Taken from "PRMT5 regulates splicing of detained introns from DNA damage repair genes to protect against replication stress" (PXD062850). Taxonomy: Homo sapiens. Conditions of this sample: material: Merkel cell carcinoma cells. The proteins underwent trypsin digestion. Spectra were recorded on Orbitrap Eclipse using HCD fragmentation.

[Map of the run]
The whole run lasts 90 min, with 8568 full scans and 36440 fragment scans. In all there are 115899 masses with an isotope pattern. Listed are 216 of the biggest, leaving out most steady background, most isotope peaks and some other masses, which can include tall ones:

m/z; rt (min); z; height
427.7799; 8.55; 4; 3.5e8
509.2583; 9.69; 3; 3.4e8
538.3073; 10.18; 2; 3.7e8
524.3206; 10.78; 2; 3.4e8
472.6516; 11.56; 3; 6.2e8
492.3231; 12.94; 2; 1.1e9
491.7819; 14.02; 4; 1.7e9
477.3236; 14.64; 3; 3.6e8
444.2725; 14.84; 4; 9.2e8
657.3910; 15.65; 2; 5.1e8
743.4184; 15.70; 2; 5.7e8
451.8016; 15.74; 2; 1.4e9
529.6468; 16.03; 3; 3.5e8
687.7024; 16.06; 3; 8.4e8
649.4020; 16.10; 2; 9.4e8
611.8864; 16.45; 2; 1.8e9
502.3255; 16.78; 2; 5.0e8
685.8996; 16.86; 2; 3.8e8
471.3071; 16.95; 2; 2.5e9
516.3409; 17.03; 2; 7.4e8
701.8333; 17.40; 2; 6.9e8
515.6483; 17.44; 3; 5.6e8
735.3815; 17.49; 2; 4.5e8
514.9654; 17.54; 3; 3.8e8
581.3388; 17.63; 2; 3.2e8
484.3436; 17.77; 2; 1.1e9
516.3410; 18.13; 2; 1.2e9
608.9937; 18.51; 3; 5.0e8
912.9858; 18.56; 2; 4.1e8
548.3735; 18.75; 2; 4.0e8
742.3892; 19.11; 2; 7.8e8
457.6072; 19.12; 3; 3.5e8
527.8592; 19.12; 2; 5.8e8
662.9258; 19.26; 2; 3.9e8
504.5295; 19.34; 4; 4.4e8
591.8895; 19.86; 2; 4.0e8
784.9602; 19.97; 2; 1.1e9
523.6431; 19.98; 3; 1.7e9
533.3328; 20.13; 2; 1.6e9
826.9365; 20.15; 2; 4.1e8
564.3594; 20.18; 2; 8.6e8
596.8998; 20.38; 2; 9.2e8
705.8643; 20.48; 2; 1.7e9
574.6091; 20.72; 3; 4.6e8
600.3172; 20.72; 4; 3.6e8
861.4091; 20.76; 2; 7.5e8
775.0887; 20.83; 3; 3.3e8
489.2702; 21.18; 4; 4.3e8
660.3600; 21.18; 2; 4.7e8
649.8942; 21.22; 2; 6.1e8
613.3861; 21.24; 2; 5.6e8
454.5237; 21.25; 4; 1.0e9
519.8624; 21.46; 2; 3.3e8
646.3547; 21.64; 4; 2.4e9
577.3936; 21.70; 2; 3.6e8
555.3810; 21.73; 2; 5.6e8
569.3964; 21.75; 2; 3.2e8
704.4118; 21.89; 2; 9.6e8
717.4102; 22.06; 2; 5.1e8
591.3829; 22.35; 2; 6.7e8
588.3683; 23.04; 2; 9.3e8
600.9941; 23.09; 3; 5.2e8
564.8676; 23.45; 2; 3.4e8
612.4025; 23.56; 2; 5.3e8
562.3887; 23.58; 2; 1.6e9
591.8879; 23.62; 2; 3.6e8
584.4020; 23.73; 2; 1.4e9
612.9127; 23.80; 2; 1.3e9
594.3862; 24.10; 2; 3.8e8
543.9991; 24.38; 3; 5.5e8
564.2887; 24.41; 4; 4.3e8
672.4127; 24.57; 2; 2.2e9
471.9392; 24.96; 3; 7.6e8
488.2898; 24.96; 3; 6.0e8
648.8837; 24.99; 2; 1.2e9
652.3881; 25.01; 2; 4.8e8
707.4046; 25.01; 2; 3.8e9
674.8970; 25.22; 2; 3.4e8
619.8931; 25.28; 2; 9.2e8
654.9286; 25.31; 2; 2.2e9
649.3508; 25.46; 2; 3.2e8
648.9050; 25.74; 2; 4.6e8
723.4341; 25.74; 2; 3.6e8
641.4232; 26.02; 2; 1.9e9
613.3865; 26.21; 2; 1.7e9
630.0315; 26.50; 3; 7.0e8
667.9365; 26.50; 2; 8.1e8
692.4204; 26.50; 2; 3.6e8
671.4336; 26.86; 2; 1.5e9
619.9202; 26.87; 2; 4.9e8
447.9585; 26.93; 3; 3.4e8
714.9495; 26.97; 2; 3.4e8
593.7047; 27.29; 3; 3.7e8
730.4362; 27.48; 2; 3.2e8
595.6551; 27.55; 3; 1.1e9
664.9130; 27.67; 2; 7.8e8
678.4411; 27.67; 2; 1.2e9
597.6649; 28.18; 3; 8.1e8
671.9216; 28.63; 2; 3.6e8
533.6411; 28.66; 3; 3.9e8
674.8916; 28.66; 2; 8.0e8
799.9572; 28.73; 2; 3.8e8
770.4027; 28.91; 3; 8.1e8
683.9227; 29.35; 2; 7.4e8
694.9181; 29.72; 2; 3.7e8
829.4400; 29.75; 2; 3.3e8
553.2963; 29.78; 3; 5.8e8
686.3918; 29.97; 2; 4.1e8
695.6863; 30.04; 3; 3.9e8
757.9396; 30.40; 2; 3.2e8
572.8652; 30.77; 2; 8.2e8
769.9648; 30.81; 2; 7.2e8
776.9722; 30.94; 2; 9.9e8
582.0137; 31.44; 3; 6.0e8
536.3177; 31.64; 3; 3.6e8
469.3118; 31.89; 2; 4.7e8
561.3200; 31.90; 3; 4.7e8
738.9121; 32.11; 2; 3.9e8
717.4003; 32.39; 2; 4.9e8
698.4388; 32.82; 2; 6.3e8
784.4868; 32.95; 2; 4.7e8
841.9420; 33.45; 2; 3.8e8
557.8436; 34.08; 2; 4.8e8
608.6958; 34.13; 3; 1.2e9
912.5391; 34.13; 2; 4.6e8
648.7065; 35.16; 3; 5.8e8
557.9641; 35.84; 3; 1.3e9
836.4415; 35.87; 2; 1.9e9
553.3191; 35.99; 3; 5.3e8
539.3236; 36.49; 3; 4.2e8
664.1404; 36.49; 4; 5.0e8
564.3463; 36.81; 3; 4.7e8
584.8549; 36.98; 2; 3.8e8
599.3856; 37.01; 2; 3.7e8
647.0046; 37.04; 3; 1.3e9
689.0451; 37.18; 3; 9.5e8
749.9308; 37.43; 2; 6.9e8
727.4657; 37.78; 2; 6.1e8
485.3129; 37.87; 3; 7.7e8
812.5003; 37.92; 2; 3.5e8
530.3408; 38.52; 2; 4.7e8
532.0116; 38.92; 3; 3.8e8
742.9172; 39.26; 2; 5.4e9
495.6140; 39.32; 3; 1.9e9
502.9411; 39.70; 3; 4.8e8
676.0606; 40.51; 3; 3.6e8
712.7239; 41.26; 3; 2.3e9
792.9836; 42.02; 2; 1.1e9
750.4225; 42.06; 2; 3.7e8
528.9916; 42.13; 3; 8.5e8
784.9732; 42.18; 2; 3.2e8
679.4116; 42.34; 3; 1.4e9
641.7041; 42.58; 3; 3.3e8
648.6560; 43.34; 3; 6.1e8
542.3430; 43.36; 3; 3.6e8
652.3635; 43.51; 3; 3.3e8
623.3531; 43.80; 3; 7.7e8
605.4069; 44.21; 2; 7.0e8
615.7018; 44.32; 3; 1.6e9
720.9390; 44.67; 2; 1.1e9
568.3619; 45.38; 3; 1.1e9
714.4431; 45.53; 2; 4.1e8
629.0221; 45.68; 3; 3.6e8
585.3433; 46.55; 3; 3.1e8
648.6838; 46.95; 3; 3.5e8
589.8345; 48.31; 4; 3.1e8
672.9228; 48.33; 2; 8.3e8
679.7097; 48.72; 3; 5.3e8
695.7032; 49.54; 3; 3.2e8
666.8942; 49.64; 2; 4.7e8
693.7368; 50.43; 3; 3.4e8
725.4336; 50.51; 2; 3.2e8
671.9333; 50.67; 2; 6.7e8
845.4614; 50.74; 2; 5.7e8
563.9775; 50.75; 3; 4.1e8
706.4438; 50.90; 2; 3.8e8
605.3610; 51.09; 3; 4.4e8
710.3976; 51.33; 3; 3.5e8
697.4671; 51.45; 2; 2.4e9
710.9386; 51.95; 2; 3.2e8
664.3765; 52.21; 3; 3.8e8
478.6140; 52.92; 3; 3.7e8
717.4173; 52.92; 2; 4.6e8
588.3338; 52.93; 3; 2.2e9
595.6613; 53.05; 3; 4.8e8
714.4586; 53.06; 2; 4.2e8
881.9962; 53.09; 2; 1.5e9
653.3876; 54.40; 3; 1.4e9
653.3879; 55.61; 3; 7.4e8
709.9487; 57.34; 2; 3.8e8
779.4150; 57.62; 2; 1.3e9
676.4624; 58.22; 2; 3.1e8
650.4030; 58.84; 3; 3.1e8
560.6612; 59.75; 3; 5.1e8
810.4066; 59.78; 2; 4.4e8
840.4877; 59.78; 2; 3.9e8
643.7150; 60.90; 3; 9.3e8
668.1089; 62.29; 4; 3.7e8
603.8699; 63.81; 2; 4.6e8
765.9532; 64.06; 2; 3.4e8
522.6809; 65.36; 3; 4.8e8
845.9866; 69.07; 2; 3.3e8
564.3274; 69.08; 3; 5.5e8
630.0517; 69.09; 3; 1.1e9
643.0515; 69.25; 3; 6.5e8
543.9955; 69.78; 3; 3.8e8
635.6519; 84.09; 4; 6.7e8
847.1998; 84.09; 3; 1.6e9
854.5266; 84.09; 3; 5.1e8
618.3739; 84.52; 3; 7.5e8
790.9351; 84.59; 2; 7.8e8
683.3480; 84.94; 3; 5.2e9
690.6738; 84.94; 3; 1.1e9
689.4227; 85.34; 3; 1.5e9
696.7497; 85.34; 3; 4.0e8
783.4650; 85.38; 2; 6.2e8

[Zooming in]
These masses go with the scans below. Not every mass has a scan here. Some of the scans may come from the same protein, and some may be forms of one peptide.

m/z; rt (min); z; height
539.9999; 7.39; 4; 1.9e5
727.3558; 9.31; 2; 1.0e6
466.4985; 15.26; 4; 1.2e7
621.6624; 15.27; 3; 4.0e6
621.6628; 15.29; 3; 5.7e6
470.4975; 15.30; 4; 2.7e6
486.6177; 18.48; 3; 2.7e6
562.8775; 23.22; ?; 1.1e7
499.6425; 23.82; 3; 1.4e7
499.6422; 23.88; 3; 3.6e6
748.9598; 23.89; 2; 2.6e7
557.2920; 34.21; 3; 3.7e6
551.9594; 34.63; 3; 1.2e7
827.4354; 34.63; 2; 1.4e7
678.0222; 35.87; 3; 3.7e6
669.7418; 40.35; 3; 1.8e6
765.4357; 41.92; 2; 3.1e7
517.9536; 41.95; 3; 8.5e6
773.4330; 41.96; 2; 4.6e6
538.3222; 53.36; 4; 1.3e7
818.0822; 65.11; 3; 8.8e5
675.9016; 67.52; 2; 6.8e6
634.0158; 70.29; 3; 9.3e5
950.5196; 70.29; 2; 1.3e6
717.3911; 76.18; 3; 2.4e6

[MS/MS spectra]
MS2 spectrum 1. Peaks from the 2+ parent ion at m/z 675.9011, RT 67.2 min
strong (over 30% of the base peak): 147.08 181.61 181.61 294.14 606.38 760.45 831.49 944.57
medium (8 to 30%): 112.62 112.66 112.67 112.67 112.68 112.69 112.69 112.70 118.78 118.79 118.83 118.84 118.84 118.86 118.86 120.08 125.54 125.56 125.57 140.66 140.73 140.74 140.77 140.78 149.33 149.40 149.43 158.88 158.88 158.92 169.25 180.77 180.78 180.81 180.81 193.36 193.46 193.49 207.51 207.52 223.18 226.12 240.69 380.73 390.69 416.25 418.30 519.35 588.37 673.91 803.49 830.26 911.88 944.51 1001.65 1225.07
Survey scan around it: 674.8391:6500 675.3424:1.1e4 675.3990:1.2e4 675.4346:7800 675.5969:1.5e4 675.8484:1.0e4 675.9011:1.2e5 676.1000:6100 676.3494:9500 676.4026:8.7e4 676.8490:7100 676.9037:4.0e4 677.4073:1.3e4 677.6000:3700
Peak identities:
147.08	y1
294.14	y2
418.30	b1
519.35	b2
606.38	b3
760.45	b5
831.49	b6
944.57	b7
588.37	b3-H2O
803.49	a6
226.12	internal PGA
120.08	Imm-F
Candidate sequences: {"[TMTpro]-LTSPGALLFQ": "confident, 99%"}

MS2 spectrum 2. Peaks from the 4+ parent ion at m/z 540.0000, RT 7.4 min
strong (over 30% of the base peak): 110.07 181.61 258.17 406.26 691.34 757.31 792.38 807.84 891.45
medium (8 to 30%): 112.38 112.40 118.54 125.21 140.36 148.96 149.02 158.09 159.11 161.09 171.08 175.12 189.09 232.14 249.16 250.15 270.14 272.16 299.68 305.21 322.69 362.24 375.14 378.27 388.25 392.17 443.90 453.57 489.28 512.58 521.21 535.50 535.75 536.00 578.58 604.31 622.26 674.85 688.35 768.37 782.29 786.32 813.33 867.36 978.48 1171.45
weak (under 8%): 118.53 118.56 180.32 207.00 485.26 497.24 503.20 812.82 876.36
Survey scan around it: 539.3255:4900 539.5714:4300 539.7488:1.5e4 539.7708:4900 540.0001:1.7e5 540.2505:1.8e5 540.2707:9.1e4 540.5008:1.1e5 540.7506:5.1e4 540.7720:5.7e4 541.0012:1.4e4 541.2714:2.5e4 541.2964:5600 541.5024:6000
Peak identities:
175.12	y1
232.14	y2
392.17	y3
521.21	y4
622.26	y5
782.29	y6
1171.45	y9
757.31	y12 2+
807.84	y13 2+
876.36	y14 2+
406.26	b1
272.16	b2 2+
322.69	b3 2+
688.35	b9 2+
768.37	b10 2+
512.58	b10 3+
158.09	y1-NH3
375.14	y3-NH3
503.20	y4-H2O
867.36	y14-H2O 2+
485.26	b6-NH3 2+
378.27	a1
535.50	parent-H2O 4+
535.75	parent-NH3 4+
110.07	Imm-H
305.21	cleaved tag
536.00	parent-NH3 4+ M+1
Candidate sequences: {"[TMTpro]-THTGERPYEC[Carbamidomethyl]TEC[Carbamidomethyl]GR": "confident, 99%"}

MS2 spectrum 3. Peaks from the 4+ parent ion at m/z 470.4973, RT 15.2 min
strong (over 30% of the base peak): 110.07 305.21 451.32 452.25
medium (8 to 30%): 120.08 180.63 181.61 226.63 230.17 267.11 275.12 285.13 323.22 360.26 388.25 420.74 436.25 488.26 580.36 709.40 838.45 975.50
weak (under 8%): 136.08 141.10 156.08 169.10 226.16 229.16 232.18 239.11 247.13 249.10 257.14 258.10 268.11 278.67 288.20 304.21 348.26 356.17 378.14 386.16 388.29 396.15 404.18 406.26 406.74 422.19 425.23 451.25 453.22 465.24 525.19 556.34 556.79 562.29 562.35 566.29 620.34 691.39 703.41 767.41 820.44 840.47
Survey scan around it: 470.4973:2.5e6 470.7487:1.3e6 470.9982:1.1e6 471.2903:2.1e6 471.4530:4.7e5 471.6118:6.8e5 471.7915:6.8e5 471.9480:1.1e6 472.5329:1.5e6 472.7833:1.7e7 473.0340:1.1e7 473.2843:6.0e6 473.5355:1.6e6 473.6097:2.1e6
Peak identities:
451.32	y1
226.16	y1 2+
580.36	y2
709.40	y3
838.45	y4
975.50	y5
488.26	y5 2+
556.79	y6 2+
452.25	b1
620.34	b3
767.41	b4
562.35	y2-H2O
691.39	y3-H2O
820.44	y4-H2O
556.34	b3-CH4SO
703.41	b4-CH4SO
840.47	b5-CH4SO
356.17	internal AFH
378.14	internal HEE-H2O
396.15	internal HEE
422.19	internal FHH
453.22	internal PAFH
525.19	internal HEEE
110.07	Imm-H
120.08	Imm-F
305.21	cleaved tag
Candidate sequences: {"[TMTpro]-M[Oxidation]PAFHHEEEK[TMTpro]": "confident, 99%"}

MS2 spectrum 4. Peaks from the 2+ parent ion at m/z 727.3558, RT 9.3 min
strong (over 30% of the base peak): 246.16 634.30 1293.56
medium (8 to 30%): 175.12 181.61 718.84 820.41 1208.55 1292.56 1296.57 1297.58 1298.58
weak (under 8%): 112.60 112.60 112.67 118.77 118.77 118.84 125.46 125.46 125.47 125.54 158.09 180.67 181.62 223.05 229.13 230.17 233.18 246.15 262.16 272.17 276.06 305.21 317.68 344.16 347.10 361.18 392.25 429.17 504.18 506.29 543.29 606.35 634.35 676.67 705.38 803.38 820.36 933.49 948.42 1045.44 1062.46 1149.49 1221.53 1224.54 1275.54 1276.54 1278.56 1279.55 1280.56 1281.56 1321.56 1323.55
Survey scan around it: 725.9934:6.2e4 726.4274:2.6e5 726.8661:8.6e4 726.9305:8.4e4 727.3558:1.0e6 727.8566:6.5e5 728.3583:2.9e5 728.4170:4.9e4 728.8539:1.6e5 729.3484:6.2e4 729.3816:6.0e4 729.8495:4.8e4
Peak identities:
175.12	y1
246.16	y2
361.18	y3
634.30	y5
820.36	y7
948.42	y8
1062.46	y9
392.25	b1
506.29	b2
634.35	b3
705.38	b4
820.41	b5
933.49	b6
1208.55	b8
158.09	y1-NH3
229.13	y2-NH3
344.16	y3-NH3
504.18	y4-NH3
1045.44	y9-NH3
803.38	b5-NH3
606.35	a3
718.84	parent-NH3 2+
276.06	internal C[Carbamidomethyl]D
347.10	internal C[Carbamidomethyl]DA
429.17	internal NQAD
305.21	cleaved tag
Candidate sequences: {"[TMTpro]-SNQADLC[Carbamidomethyl]DAR": "confident, 99%"}

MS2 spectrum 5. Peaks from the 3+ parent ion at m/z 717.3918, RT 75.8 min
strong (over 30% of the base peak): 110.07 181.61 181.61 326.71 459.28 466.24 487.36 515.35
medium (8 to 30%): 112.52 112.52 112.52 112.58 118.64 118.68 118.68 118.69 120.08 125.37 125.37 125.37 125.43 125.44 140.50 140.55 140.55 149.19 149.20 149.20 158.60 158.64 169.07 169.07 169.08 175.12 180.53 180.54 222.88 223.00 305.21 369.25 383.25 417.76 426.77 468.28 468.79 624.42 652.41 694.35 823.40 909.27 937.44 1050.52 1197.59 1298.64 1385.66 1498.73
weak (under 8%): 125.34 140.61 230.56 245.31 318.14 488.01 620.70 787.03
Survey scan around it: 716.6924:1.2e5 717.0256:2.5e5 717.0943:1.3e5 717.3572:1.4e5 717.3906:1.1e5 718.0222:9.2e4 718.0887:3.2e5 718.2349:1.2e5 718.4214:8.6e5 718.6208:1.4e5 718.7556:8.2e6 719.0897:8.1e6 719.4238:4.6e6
Peak identities:
175.12	y1
466.24	y4
694.35	y6
823.40	y7
937.44	y8
1050.52	y9
1197.59	y10
1298.64	y11
1385.66	y12
515.35	b2
652.41	b3
326.71	b3 2+
383.25	b4 2+
426.77	b5 2+
417.76	b5-H2O 2+
468.28	b6-H2O 2+
487.36	a2
624.42	a3
110.07	Imm-H
120.08	Imm-F
305.21	cleaved tag
Candidate sequences: {"[TMTpro]-PLHISTFINELDSGFR": "confident, 99%"}

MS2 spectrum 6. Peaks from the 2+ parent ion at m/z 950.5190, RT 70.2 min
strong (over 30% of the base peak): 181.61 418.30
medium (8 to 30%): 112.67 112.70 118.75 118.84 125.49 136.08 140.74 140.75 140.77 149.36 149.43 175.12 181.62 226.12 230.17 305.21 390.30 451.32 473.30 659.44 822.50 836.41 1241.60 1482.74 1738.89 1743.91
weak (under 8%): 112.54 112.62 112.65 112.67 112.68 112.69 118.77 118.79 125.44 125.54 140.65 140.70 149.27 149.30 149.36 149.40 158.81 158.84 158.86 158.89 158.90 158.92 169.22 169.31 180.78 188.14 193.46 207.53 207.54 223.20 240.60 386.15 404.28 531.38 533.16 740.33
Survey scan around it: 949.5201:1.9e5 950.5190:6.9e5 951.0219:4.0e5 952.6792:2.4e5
Peak identities:
175.12	y1
836.41	y6
1241.60	y9
1482.74	y11
418.30	b1
531.38	b2
659.44	b3
822.50	b4
390.30	a1
386.15	internal C[Carbamidomethyl]PQ
136.08	Imm-Y
305.21	cleaved tag
Candidate sequences: {"[TMTpro]-ILQYLEC[Carbamidomethyl]PQYLR": "confident, 98%"}

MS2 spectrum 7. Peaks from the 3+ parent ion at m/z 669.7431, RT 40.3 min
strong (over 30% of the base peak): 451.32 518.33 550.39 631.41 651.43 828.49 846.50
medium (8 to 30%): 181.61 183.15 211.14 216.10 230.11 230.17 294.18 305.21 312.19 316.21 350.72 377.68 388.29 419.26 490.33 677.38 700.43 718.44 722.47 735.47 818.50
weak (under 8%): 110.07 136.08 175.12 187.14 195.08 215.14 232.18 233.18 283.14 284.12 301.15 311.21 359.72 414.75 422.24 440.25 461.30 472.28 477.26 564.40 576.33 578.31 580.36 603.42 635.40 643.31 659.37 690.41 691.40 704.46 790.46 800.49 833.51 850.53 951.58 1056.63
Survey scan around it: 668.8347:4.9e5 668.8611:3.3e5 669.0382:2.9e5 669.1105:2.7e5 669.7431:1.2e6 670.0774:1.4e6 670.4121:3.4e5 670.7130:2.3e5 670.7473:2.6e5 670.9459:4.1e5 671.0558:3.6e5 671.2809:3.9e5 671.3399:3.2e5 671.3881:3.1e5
Peak identities:
451.32	y1
550.39	y2
651.43	y3
722.47	y4
850.53	y5
951.58	y6
419.26	b1
518.33	b2
631.41	b3
718.44	b4
846.50	b5
1056.63	b7
704.46	y4-H2O
833.51	y5-NH3
700.43	b4-H2O
828.49	b5-H2O
490.33	a2
603.42	a3
818.50	a5
183.15	internal PL-CO
187.14	internal LT-CO
211.14	internal PL
215.14	internal LT
216.10	internal SQ
230.11	internal TQ
283.14	internal TQA-H2O
294.18	internal PLT-H2O
301.15	internal TQA
312.19	internal PLT
440.25	internal QPLT
305.21	cleaved tag
Candidate sequences: {"[TMTpro]-NVLSQPLTQATVK[TMTpro]": "confident, 99%"}

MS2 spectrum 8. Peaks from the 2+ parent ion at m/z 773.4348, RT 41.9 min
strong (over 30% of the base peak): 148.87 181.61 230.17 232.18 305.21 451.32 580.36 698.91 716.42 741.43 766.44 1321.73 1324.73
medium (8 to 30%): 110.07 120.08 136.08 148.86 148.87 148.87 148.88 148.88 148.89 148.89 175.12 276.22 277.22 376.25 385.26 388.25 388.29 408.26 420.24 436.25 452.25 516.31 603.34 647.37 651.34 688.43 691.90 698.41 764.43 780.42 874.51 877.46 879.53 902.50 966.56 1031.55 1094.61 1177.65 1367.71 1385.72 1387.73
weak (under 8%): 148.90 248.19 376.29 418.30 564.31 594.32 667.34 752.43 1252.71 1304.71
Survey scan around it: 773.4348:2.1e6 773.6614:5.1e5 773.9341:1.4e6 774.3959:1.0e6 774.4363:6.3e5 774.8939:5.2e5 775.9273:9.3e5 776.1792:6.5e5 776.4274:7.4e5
Peak identities:
451.32	y1
580.36	y2
766.44	y3
879.53	y4
966.56	y5
1094.61	y6
452.25	b1
667.34	b3
780.42	b4
516.31	b2-CH4SO
603.34	b3-CH4SO
716.42	b4-CH4SO
902.50	b5-CH4SO
1031.55	b6-CH4SO
752.43	a4
741.43	parent-CH4SO 2+
764.43	parent-H2O 2+
305.21	cleaved tag
Candidate sequences: {"[TMTpro]-M[Oxidation]QSLWEK[TMTpro]": "confident, 99%"}

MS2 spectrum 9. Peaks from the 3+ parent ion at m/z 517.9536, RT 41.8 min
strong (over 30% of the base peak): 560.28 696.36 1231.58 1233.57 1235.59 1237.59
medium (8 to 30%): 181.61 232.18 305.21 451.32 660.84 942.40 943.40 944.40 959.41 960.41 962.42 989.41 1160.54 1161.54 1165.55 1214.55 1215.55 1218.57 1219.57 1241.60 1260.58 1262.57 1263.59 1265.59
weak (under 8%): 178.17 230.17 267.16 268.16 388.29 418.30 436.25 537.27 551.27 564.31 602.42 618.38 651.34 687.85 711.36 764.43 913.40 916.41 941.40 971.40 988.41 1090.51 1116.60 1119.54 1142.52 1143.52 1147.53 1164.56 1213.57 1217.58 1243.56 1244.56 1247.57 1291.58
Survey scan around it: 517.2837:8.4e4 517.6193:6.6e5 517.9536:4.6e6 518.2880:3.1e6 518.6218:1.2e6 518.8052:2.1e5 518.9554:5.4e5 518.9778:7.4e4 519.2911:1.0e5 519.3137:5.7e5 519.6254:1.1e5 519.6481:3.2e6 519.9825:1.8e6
Peak identities:
451.32	y1
1116.60	y6
436.25	b1
564.31	b2
651.34	b3
764.43	b4
305.21	cleaved tag
Candidate sequences: {"[TMTpro]-MQSLWEK[TMTpro] plus a sodium ion in place of a proton (+21.982 Da), site not determined": "tentative, 40%"}

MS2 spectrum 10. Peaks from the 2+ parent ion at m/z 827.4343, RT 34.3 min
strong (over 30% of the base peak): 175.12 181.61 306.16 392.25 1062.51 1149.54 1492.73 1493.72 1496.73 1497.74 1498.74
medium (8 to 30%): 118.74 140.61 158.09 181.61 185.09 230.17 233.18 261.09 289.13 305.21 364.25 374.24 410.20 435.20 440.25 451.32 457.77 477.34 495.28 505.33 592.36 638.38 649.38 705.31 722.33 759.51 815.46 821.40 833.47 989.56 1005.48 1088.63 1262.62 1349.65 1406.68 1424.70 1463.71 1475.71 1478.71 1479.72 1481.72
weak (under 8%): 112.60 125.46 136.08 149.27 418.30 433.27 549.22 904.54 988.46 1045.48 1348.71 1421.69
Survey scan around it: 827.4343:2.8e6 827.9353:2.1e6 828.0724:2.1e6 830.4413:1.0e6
Peak identities:
175.12	y1
306.16	y2
435.20	y3
722.33	y6
821.40	y7
1005.48	y9
1062.51	y10
1149.54	y11
1262.62	y12
392.25	b1
505.33	b2
592.36	b3
649.38	b4
833.47	b6
989.56	b8
1088.63	b9
1348.71	b11
158.09	y1-NH3
289.13	y2-NH3
549.22	y4-NH3
705.31	y6-NH3
988.46	y9-NH3
1045.48	y10-NH3
815.46	b6-H2O
364.25	a1
477.34	a2
185.09	internal PS
261.09	internal ME
440.25	internal PSVGV
305.21	cleaved tag
Candidate sequences: {"[TMTpro]-SISGPSVGVMEMR": "confident, 99%"}

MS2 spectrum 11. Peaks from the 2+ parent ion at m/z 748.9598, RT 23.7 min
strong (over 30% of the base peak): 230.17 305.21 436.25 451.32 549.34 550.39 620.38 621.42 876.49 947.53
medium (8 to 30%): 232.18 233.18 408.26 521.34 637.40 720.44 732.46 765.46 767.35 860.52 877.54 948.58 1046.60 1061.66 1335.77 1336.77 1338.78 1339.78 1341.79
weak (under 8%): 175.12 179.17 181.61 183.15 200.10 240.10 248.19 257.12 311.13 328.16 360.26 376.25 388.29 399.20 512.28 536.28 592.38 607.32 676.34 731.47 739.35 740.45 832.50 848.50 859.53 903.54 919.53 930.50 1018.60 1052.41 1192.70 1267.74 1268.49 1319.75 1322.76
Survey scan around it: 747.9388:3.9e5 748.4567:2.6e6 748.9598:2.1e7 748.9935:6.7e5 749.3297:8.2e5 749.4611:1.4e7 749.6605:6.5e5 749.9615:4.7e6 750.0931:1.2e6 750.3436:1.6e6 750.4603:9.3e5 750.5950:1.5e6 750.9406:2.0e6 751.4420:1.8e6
Peak identities:
451.32	y1
550.39	y2
621.42	y3
877.54	y5
948.58	y6
1061.66	y7
436.25	b1
549.34	b2
620.38	b3
876.49	b5
947.53	b6
1046.60	b7
731.47	y4-H2O
732.46	y4-NH3
860.52	y5-NH3
930.50	b6-NH3
408.26	a1
521.34	a2
592.38	a3
848.50	a5
919.53	a6
1018.60	a7
740.45	parent-NH3 2+
200.10	internal AQ
257.12	internal QQ
328.16	internal AQQ
399.20	internal AQQA
305.21	cleaved tag
Candidate sequences: {"[TMTpro]-MLAQQAVK[TMTpro]": "confident, 99%"}

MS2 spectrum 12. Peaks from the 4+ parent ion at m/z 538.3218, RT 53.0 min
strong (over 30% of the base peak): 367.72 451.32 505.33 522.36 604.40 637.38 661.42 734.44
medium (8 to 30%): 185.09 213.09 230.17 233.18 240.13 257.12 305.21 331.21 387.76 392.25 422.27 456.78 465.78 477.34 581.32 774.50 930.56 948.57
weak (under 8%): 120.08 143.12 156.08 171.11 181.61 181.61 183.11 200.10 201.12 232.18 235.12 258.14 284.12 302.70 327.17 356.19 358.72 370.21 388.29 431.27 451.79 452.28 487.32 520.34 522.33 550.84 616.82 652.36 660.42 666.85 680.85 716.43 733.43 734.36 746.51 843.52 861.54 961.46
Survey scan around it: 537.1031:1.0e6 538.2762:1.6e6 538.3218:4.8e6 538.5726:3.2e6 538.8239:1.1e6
Peak identities:
451.32	y1
522.36	y2
637.38	y3
734.44	y4
367.72	y4 2+
392.25	b1
505.33	b2
604.40	b3
661.42	b4
774.50	b5
861.54	b6
948.57	b7
716.43	y4-H2O
358.72	y4-H2O 2+
487.32	b2-H2O
843.52	b6-H2O
930.56	b7-H2O
477.34	a2
746.51	a5
143.12	internal GL-CO
171.11	internal GL
183.11	internal LS-H2O
185.09	internal PD-CO
200.10	internal AQ
201.12	internal LS
213.09	internal PD
240.13	internal GLS-H2O
257.12	internal GAQ
258.14	internal GLS
284.12	internal PDA
356.19	internal GAQV
370.21	internal LGAQ
305.21	cleaved tag
Candidate sequences: {"[TMTpro]-SIVGLSSLGAQVPDAK[TMTpro]": "confident, 99%"}

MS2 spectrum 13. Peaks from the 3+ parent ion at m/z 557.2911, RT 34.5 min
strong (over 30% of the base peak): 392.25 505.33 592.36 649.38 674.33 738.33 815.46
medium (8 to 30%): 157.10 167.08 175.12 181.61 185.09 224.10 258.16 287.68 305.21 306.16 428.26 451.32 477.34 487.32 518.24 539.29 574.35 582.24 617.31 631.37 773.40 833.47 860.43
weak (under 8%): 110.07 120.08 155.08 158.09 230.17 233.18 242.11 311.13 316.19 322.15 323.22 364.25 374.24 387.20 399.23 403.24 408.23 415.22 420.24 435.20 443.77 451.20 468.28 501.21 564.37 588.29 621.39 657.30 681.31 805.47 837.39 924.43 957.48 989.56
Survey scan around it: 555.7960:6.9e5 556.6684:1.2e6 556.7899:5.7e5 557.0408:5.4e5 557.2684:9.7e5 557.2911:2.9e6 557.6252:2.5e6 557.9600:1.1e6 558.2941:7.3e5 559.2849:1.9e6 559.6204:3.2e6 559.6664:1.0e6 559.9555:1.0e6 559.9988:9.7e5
Compared with scan 10, the neutral mass is about 16.00 Da heavier. Shared peaks include that scan's b2, b3, b4, b6, b8, y1, y2 and y3. Shifted by that mass: that scan's y6 to 738.33, y7 to 837.39.
Peak identities:
175.12	y1
306.16	y2
435.20	y3
582.24	y4
681.31	y5
738.33	y6
837.39	y7
924.43	y8
392.25	b1
505.33	b2
592.36	b3
649.38	b4
833.47	b6
989.56	b8
158.09	y1-NH3
518.24	y4-CH4SO
617.31	y5-CH4SO
674.33	y6-CH4SO
773.40	y7-CH4SO
860.43	y8-CH4SO
957.48	y9-CH4SO
487.32	b2-H2O
574.35	b3-H2O
631.37	b4-H2O
815.46	b6-H2O
364.25	a1
477.34	a2
564.37	a3
621.39	a4
805.47	a6
155.08	internal GP
157.10	internal VG
167.08	internal PS-H2O
185.09	internal PS
224.10	internal SGP-H2O
242.11	internal SGP
305.21	cleaved tag
Candidate sequences: {"[TMTpro]-SISGPSVGVM[Oxidation]EMR": "leaning, 65%", "[TMTpro]-SISGPSVGVMEM[Oxidation]R": "doubtful, 35%"}

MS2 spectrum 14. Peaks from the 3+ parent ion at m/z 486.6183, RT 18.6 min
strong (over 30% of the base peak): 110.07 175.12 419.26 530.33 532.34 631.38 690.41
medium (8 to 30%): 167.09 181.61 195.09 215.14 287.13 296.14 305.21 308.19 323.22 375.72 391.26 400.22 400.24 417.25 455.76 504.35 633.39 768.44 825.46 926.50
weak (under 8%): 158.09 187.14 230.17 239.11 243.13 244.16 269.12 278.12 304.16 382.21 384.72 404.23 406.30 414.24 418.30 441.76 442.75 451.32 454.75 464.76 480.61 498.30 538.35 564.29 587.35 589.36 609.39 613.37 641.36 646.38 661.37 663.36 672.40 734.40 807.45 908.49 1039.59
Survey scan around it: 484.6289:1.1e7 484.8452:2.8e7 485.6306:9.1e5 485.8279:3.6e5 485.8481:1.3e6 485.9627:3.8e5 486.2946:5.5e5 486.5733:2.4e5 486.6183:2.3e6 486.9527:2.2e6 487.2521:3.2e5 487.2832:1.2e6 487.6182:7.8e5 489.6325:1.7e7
Peak identities:
175.12	y1
304.16	y2
417.25	y3
530.33	y4
631.38	y5
768.44	y6
384.72	y6 2+
825.46	y7
926.50	y8
1039.59	y9
419.26	b1
532.34	b2
633.39	b3
690.41	b4
414.24	b5 2+
464.76	b6 2+
158.09	y1-NH3
287.13	y2-NH3
400.22	y3-NH3
613.37	y5-H2O
375.72	y6-H2O 2+
807.45	y7-H2O
404.23	y7-H2O 2+
908.49	y8-H2O
454.75	y8-H2O 2+
672.40	b4-H2O
455.76	b6-H2O 2+
391.26	a1
504.35	a2
480.61	parent-H2O 3+
167.09	internal GH-CO
187.14	internal IT-CO
195.09	internal GH
215.14	internal IT
239.11	internal HT
243.13	internal LE
278.12	internal TGH-H2O
296.14	internal TGH
110.07	Imm-H
305.21	cleaved tag
Candidate sequences: {"[TMTpro]-NITGHTLLER": "confident, 99%"}

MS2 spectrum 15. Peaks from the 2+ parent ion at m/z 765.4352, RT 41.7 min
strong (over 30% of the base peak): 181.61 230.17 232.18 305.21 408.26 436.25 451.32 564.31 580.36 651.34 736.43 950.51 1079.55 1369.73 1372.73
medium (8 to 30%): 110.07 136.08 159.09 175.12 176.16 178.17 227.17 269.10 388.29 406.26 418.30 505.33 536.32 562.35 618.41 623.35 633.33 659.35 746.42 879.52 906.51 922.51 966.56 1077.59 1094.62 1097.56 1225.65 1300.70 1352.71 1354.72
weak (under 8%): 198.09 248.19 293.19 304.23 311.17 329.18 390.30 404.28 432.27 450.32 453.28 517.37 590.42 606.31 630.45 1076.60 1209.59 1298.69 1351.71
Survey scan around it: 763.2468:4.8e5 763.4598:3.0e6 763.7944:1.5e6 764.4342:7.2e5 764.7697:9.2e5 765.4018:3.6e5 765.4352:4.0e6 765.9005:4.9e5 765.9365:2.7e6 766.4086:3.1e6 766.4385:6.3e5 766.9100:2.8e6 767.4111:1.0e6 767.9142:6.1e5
Against scan 8, the neutral mass is about 16.00 Da lighter. The peaks in common include scan 8's y1, y2, y4, y5 and y6. Shifted by that mass: that scan's b1 to 436.25, b3 to 651.34.
Peak identities:
451.32	y1
580.36	y2
879.52	y4
966.56	y5
1094.62	y6
436.25	b1
564.31	b2
651.34	b3
950.51	b5
1079.55	b6
562.35	y2-H2O
1076.60	y6-H2O
1077.59	y6-NH3
633.33	b3-H2O
746.42	b4-H2O
408.26	a1
536.32	a2
623.35	a3
922.51	a5
311.17	internal QSL-H2O
329.18	internal QSL
159.09	Imm-W
305.21	cleaved tag
Candidate sequences: {"[TMTpro]-MQSLWEK[TMTpro]": "fairly confident, 95%"}

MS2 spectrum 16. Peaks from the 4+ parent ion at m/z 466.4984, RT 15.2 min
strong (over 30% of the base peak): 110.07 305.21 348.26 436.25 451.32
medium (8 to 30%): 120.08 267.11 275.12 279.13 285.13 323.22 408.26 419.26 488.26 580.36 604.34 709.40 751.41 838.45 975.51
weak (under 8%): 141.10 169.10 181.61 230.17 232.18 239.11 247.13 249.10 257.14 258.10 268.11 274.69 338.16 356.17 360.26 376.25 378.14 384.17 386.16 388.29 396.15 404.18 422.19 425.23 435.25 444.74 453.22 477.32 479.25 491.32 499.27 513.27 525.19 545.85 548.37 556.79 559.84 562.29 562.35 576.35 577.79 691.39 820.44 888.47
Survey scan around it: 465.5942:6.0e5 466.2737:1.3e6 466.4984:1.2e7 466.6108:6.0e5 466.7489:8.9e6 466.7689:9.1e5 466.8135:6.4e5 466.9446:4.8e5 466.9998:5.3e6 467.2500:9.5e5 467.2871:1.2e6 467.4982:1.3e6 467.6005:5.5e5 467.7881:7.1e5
Against scan 3, this peptide measures about 16.00 Da lighter. Recurring here: that scan's y1, y2, y3, y4, y5, y5 2+ and y6 2+. Moved by the same mass: that scan's b1 to 436.25, b3 to 604.34, b4 to 751.41.
Peak identities:
451.32	y1
580.36	y2
709.40	y3
838.45	y4
975.51	y5
488.26	y5 2+
556.79	y6 2+
436.25	b1
604.34	b3
751.41	b4
888.47	b5
444.74	b5 2+
513.27	b6 2+
577.79	b7 2+
562.35	y2-H2O
691.39	y3-H2O
820.44	y4-H2O
479.25	y5-H2O 2+
408.26	a1
576.35	a3
141.10	internal PA-CO
169.10	internal PA
239.11	internal HE-CO
247.13	internal HH-CO
249.10	internal HE-H2O
257.14	internal FH-CO
267.11	internal HE
275.12	internal HH
285.13	internal FH
356.17	internal AFH
378.14	internal HEE-H2O
396.15	internal HEE
422.19	internal FHH
453.22	internal PAFH
525.19	internal HEEE
110.07	Imm-H
120.08	Imm-F
305.21	cleaved tag
Candidate sequences: {"[TMTpro]-MPAFHHEEEK[TMTpro]": "confident, 99%"}

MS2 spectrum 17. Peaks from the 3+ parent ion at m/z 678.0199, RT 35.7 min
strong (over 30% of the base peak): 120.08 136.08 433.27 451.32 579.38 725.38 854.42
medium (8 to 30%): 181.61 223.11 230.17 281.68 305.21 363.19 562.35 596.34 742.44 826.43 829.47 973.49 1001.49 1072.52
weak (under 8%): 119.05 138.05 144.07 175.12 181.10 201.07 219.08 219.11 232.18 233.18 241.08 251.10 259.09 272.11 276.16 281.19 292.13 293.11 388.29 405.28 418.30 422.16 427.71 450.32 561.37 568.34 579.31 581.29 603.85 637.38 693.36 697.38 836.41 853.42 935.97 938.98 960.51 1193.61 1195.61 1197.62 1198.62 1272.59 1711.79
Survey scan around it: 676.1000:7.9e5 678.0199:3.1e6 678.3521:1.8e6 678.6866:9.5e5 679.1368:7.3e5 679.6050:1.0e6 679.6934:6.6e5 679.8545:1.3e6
Peak identities:
451.32	y1
579.38	y2
742.44	y3
829.47	y4
960.51	y5
433.27	b1
596.34	b2
725.38	b3
854.42	b4
1001.49	b5
1072.52	b6
561.37	y2-H2O
562.35	y2-NH3
281.68	y2-NH3 2+
579.31	b2-NH3
836.41	b4-H2O
1272.59	b8-H2O
405.28	a1
568.34	a2
697.38	a3
826.43	a4
973.49	a5
201.07	internal MS-H2O
219.08	internal MS
219.11	internal FA
223.11	internal SY-CO
241.08	internal EE-H2O
251.10	internal SY
259.09	internal EE
292.13	internal YQ
293.11	internal YE
422.16	internal YEE
120.08	Imm-F
136.08	Imm-Y
305.21	cleaved tag
Candidate sequences: {"[TMTpro]-QYEEFAMSYQK[TMTpro]": "confident, 99%"}

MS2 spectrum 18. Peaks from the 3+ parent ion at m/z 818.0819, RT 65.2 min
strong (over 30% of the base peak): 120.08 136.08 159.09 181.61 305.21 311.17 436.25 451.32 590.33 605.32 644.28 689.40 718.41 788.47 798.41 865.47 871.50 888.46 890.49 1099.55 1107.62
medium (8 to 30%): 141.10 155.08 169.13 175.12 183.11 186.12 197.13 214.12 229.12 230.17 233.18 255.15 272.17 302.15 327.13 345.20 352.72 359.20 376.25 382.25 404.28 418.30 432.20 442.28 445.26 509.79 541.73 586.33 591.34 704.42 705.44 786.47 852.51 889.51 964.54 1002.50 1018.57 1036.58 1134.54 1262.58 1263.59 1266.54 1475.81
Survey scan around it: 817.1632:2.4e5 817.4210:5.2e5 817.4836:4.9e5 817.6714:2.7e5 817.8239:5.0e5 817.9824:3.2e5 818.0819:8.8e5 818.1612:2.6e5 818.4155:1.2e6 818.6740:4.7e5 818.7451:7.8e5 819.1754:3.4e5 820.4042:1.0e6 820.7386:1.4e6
Peak identities:
175.12	y1
272.17	y2
442.28	y4
888.46	y8
1002.50	y9
1262.58	y11
376.25	b1
591.34	b3
704.42	b4
890.49	b6
255.15	y2-NH3
136.08	Imm-Y
159.09	Imm-W
305.21	cleaved tag
1263.59	y11 M+1
Candidate sequences: {"[TMTpro]-ASQLDAWLEMNPGYEVAPR as its M+1 isotope": "confident, 99%"}

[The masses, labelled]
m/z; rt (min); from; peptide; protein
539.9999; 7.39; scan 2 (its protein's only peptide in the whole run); [TMTpro]-THTGERPYEC[Carbamidomethyl]TEC[Carbamidomethyl]GR; ZNF691 (rests on one peptide)
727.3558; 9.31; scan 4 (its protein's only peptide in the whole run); [TMTpro]-SNQADLC[Carbamidomethyl]DAR; TMEM74 (rests on one peptide)
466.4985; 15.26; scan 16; [TMTpro]-MPAFHHEEEK[TMTpro]; TRIM49B (or a close relative)
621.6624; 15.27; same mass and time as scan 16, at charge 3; [TMTpro]-MPAFHHEEEK[TMTpro]; TRIM49B (or a close relative)
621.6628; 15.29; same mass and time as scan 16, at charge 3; [TMTpro]-MPAFHHEEEK[TMTpro]; TRIM49B (or a close relative)
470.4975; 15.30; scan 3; [TMTpro]-M[Oxidation]PAFHHEEEK[TMTpro]; TRIM49B (or a close relative)
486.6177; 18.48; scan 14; [TMTpro]-NITGHTLLER; ACSF3
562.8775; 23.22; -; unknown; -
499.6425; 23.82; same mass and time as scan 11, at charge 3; [TMTpro]-MLAQQAVK[TMTpro]; RPN2
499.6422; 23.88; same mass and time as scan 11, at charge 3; [TMTpro]-MLAQQAVK[TMTpro]; RPN2
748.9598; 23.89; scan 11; [TMTpro]-MLAQQAVK[TMTpro]; RPN2
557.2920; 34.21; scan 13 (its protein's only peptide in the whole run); [TMTpro]-SISGPSVGVM[Oxidation]EMR (site uncertain); NUP35 (rests on one peptide)
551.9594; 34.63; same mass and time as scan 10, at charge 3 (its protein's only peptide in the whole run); [TMTpro]-SISGPSVGVMEMR; NUP35 (rests on one peptide)
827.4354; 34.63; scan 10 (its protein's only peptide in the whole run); [TMTpro]-SISGPSVGVMEMR; NUP35 (rests on one peptide)
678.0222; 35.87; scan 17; [TMTpro]-QYEEFAMSYQK[TMTpro]; UPF2
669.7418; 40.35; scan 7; [TMTpro]-NVLSQPLTQATVK[TMTpro]; RPN2
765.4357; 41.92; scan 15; [TMTpro]-MQSLWEK[TMTpro]; TRIM49B (or a close relative)
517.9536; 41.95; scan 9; [TMTpro]-MQSLWEK[TMTpro] plus a sodium ion in place of a proton (+21.982 Da), site not determined (only a guess); TRIM49B (or a close relative), if the peptide is right
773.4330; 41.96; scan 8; [TMTpro]-M[Oxidation]QSLWEK[TMTpro]; TRIM49B (or a close relative)
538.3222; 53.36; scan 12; [TMTpro]-SIVGLSSLGAQVPDAK[TMTpro]; RPN2
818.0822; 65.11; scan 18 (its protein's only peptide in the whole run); [TMTpro]-ASQLDAWLEMNPGYEVAPR as its M+1 isotope; SMARCA2 (rests on one peptide)
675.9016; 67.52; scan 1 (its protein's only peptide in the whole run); [TMTpro]-LTSPGALLFQ; BUB1B (rests on one peptide)
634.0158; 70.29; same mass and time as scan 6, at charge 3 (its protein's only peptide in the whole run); [TMTpro]-ILQYLEC[Carbamidomethyl]PQYLR; SPOUT1 (rests on one peptide)
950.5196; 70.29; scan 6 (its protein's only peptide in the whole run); [TMTpro]-ILQYLEC[Carbamidomethyl]PQYLR; SPOUT1 (rests on one peptide)
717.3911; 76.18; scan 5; [TMTpro]-PLHISTFINELDSGFR; TSN

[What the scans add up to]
- Scans 3, 8, 15 and 16: 2 peptides of Putative tripartite motif-containing protein 49B (TRIM49B, A6NDI0). These scans cover residues 144-150 and 186-195 of its 452 residues. Each could also come from a close relative. Scan 9 may belong here too.
- Scans 7, 11 and 12: 3 peptides of Dolichyl-diphosphooligosaccharide--protein glycosyltransferase subunit 2 (RPN2, P04844). These scans cover residues 54-69, 294-306 and 620-627 of its 631 residues.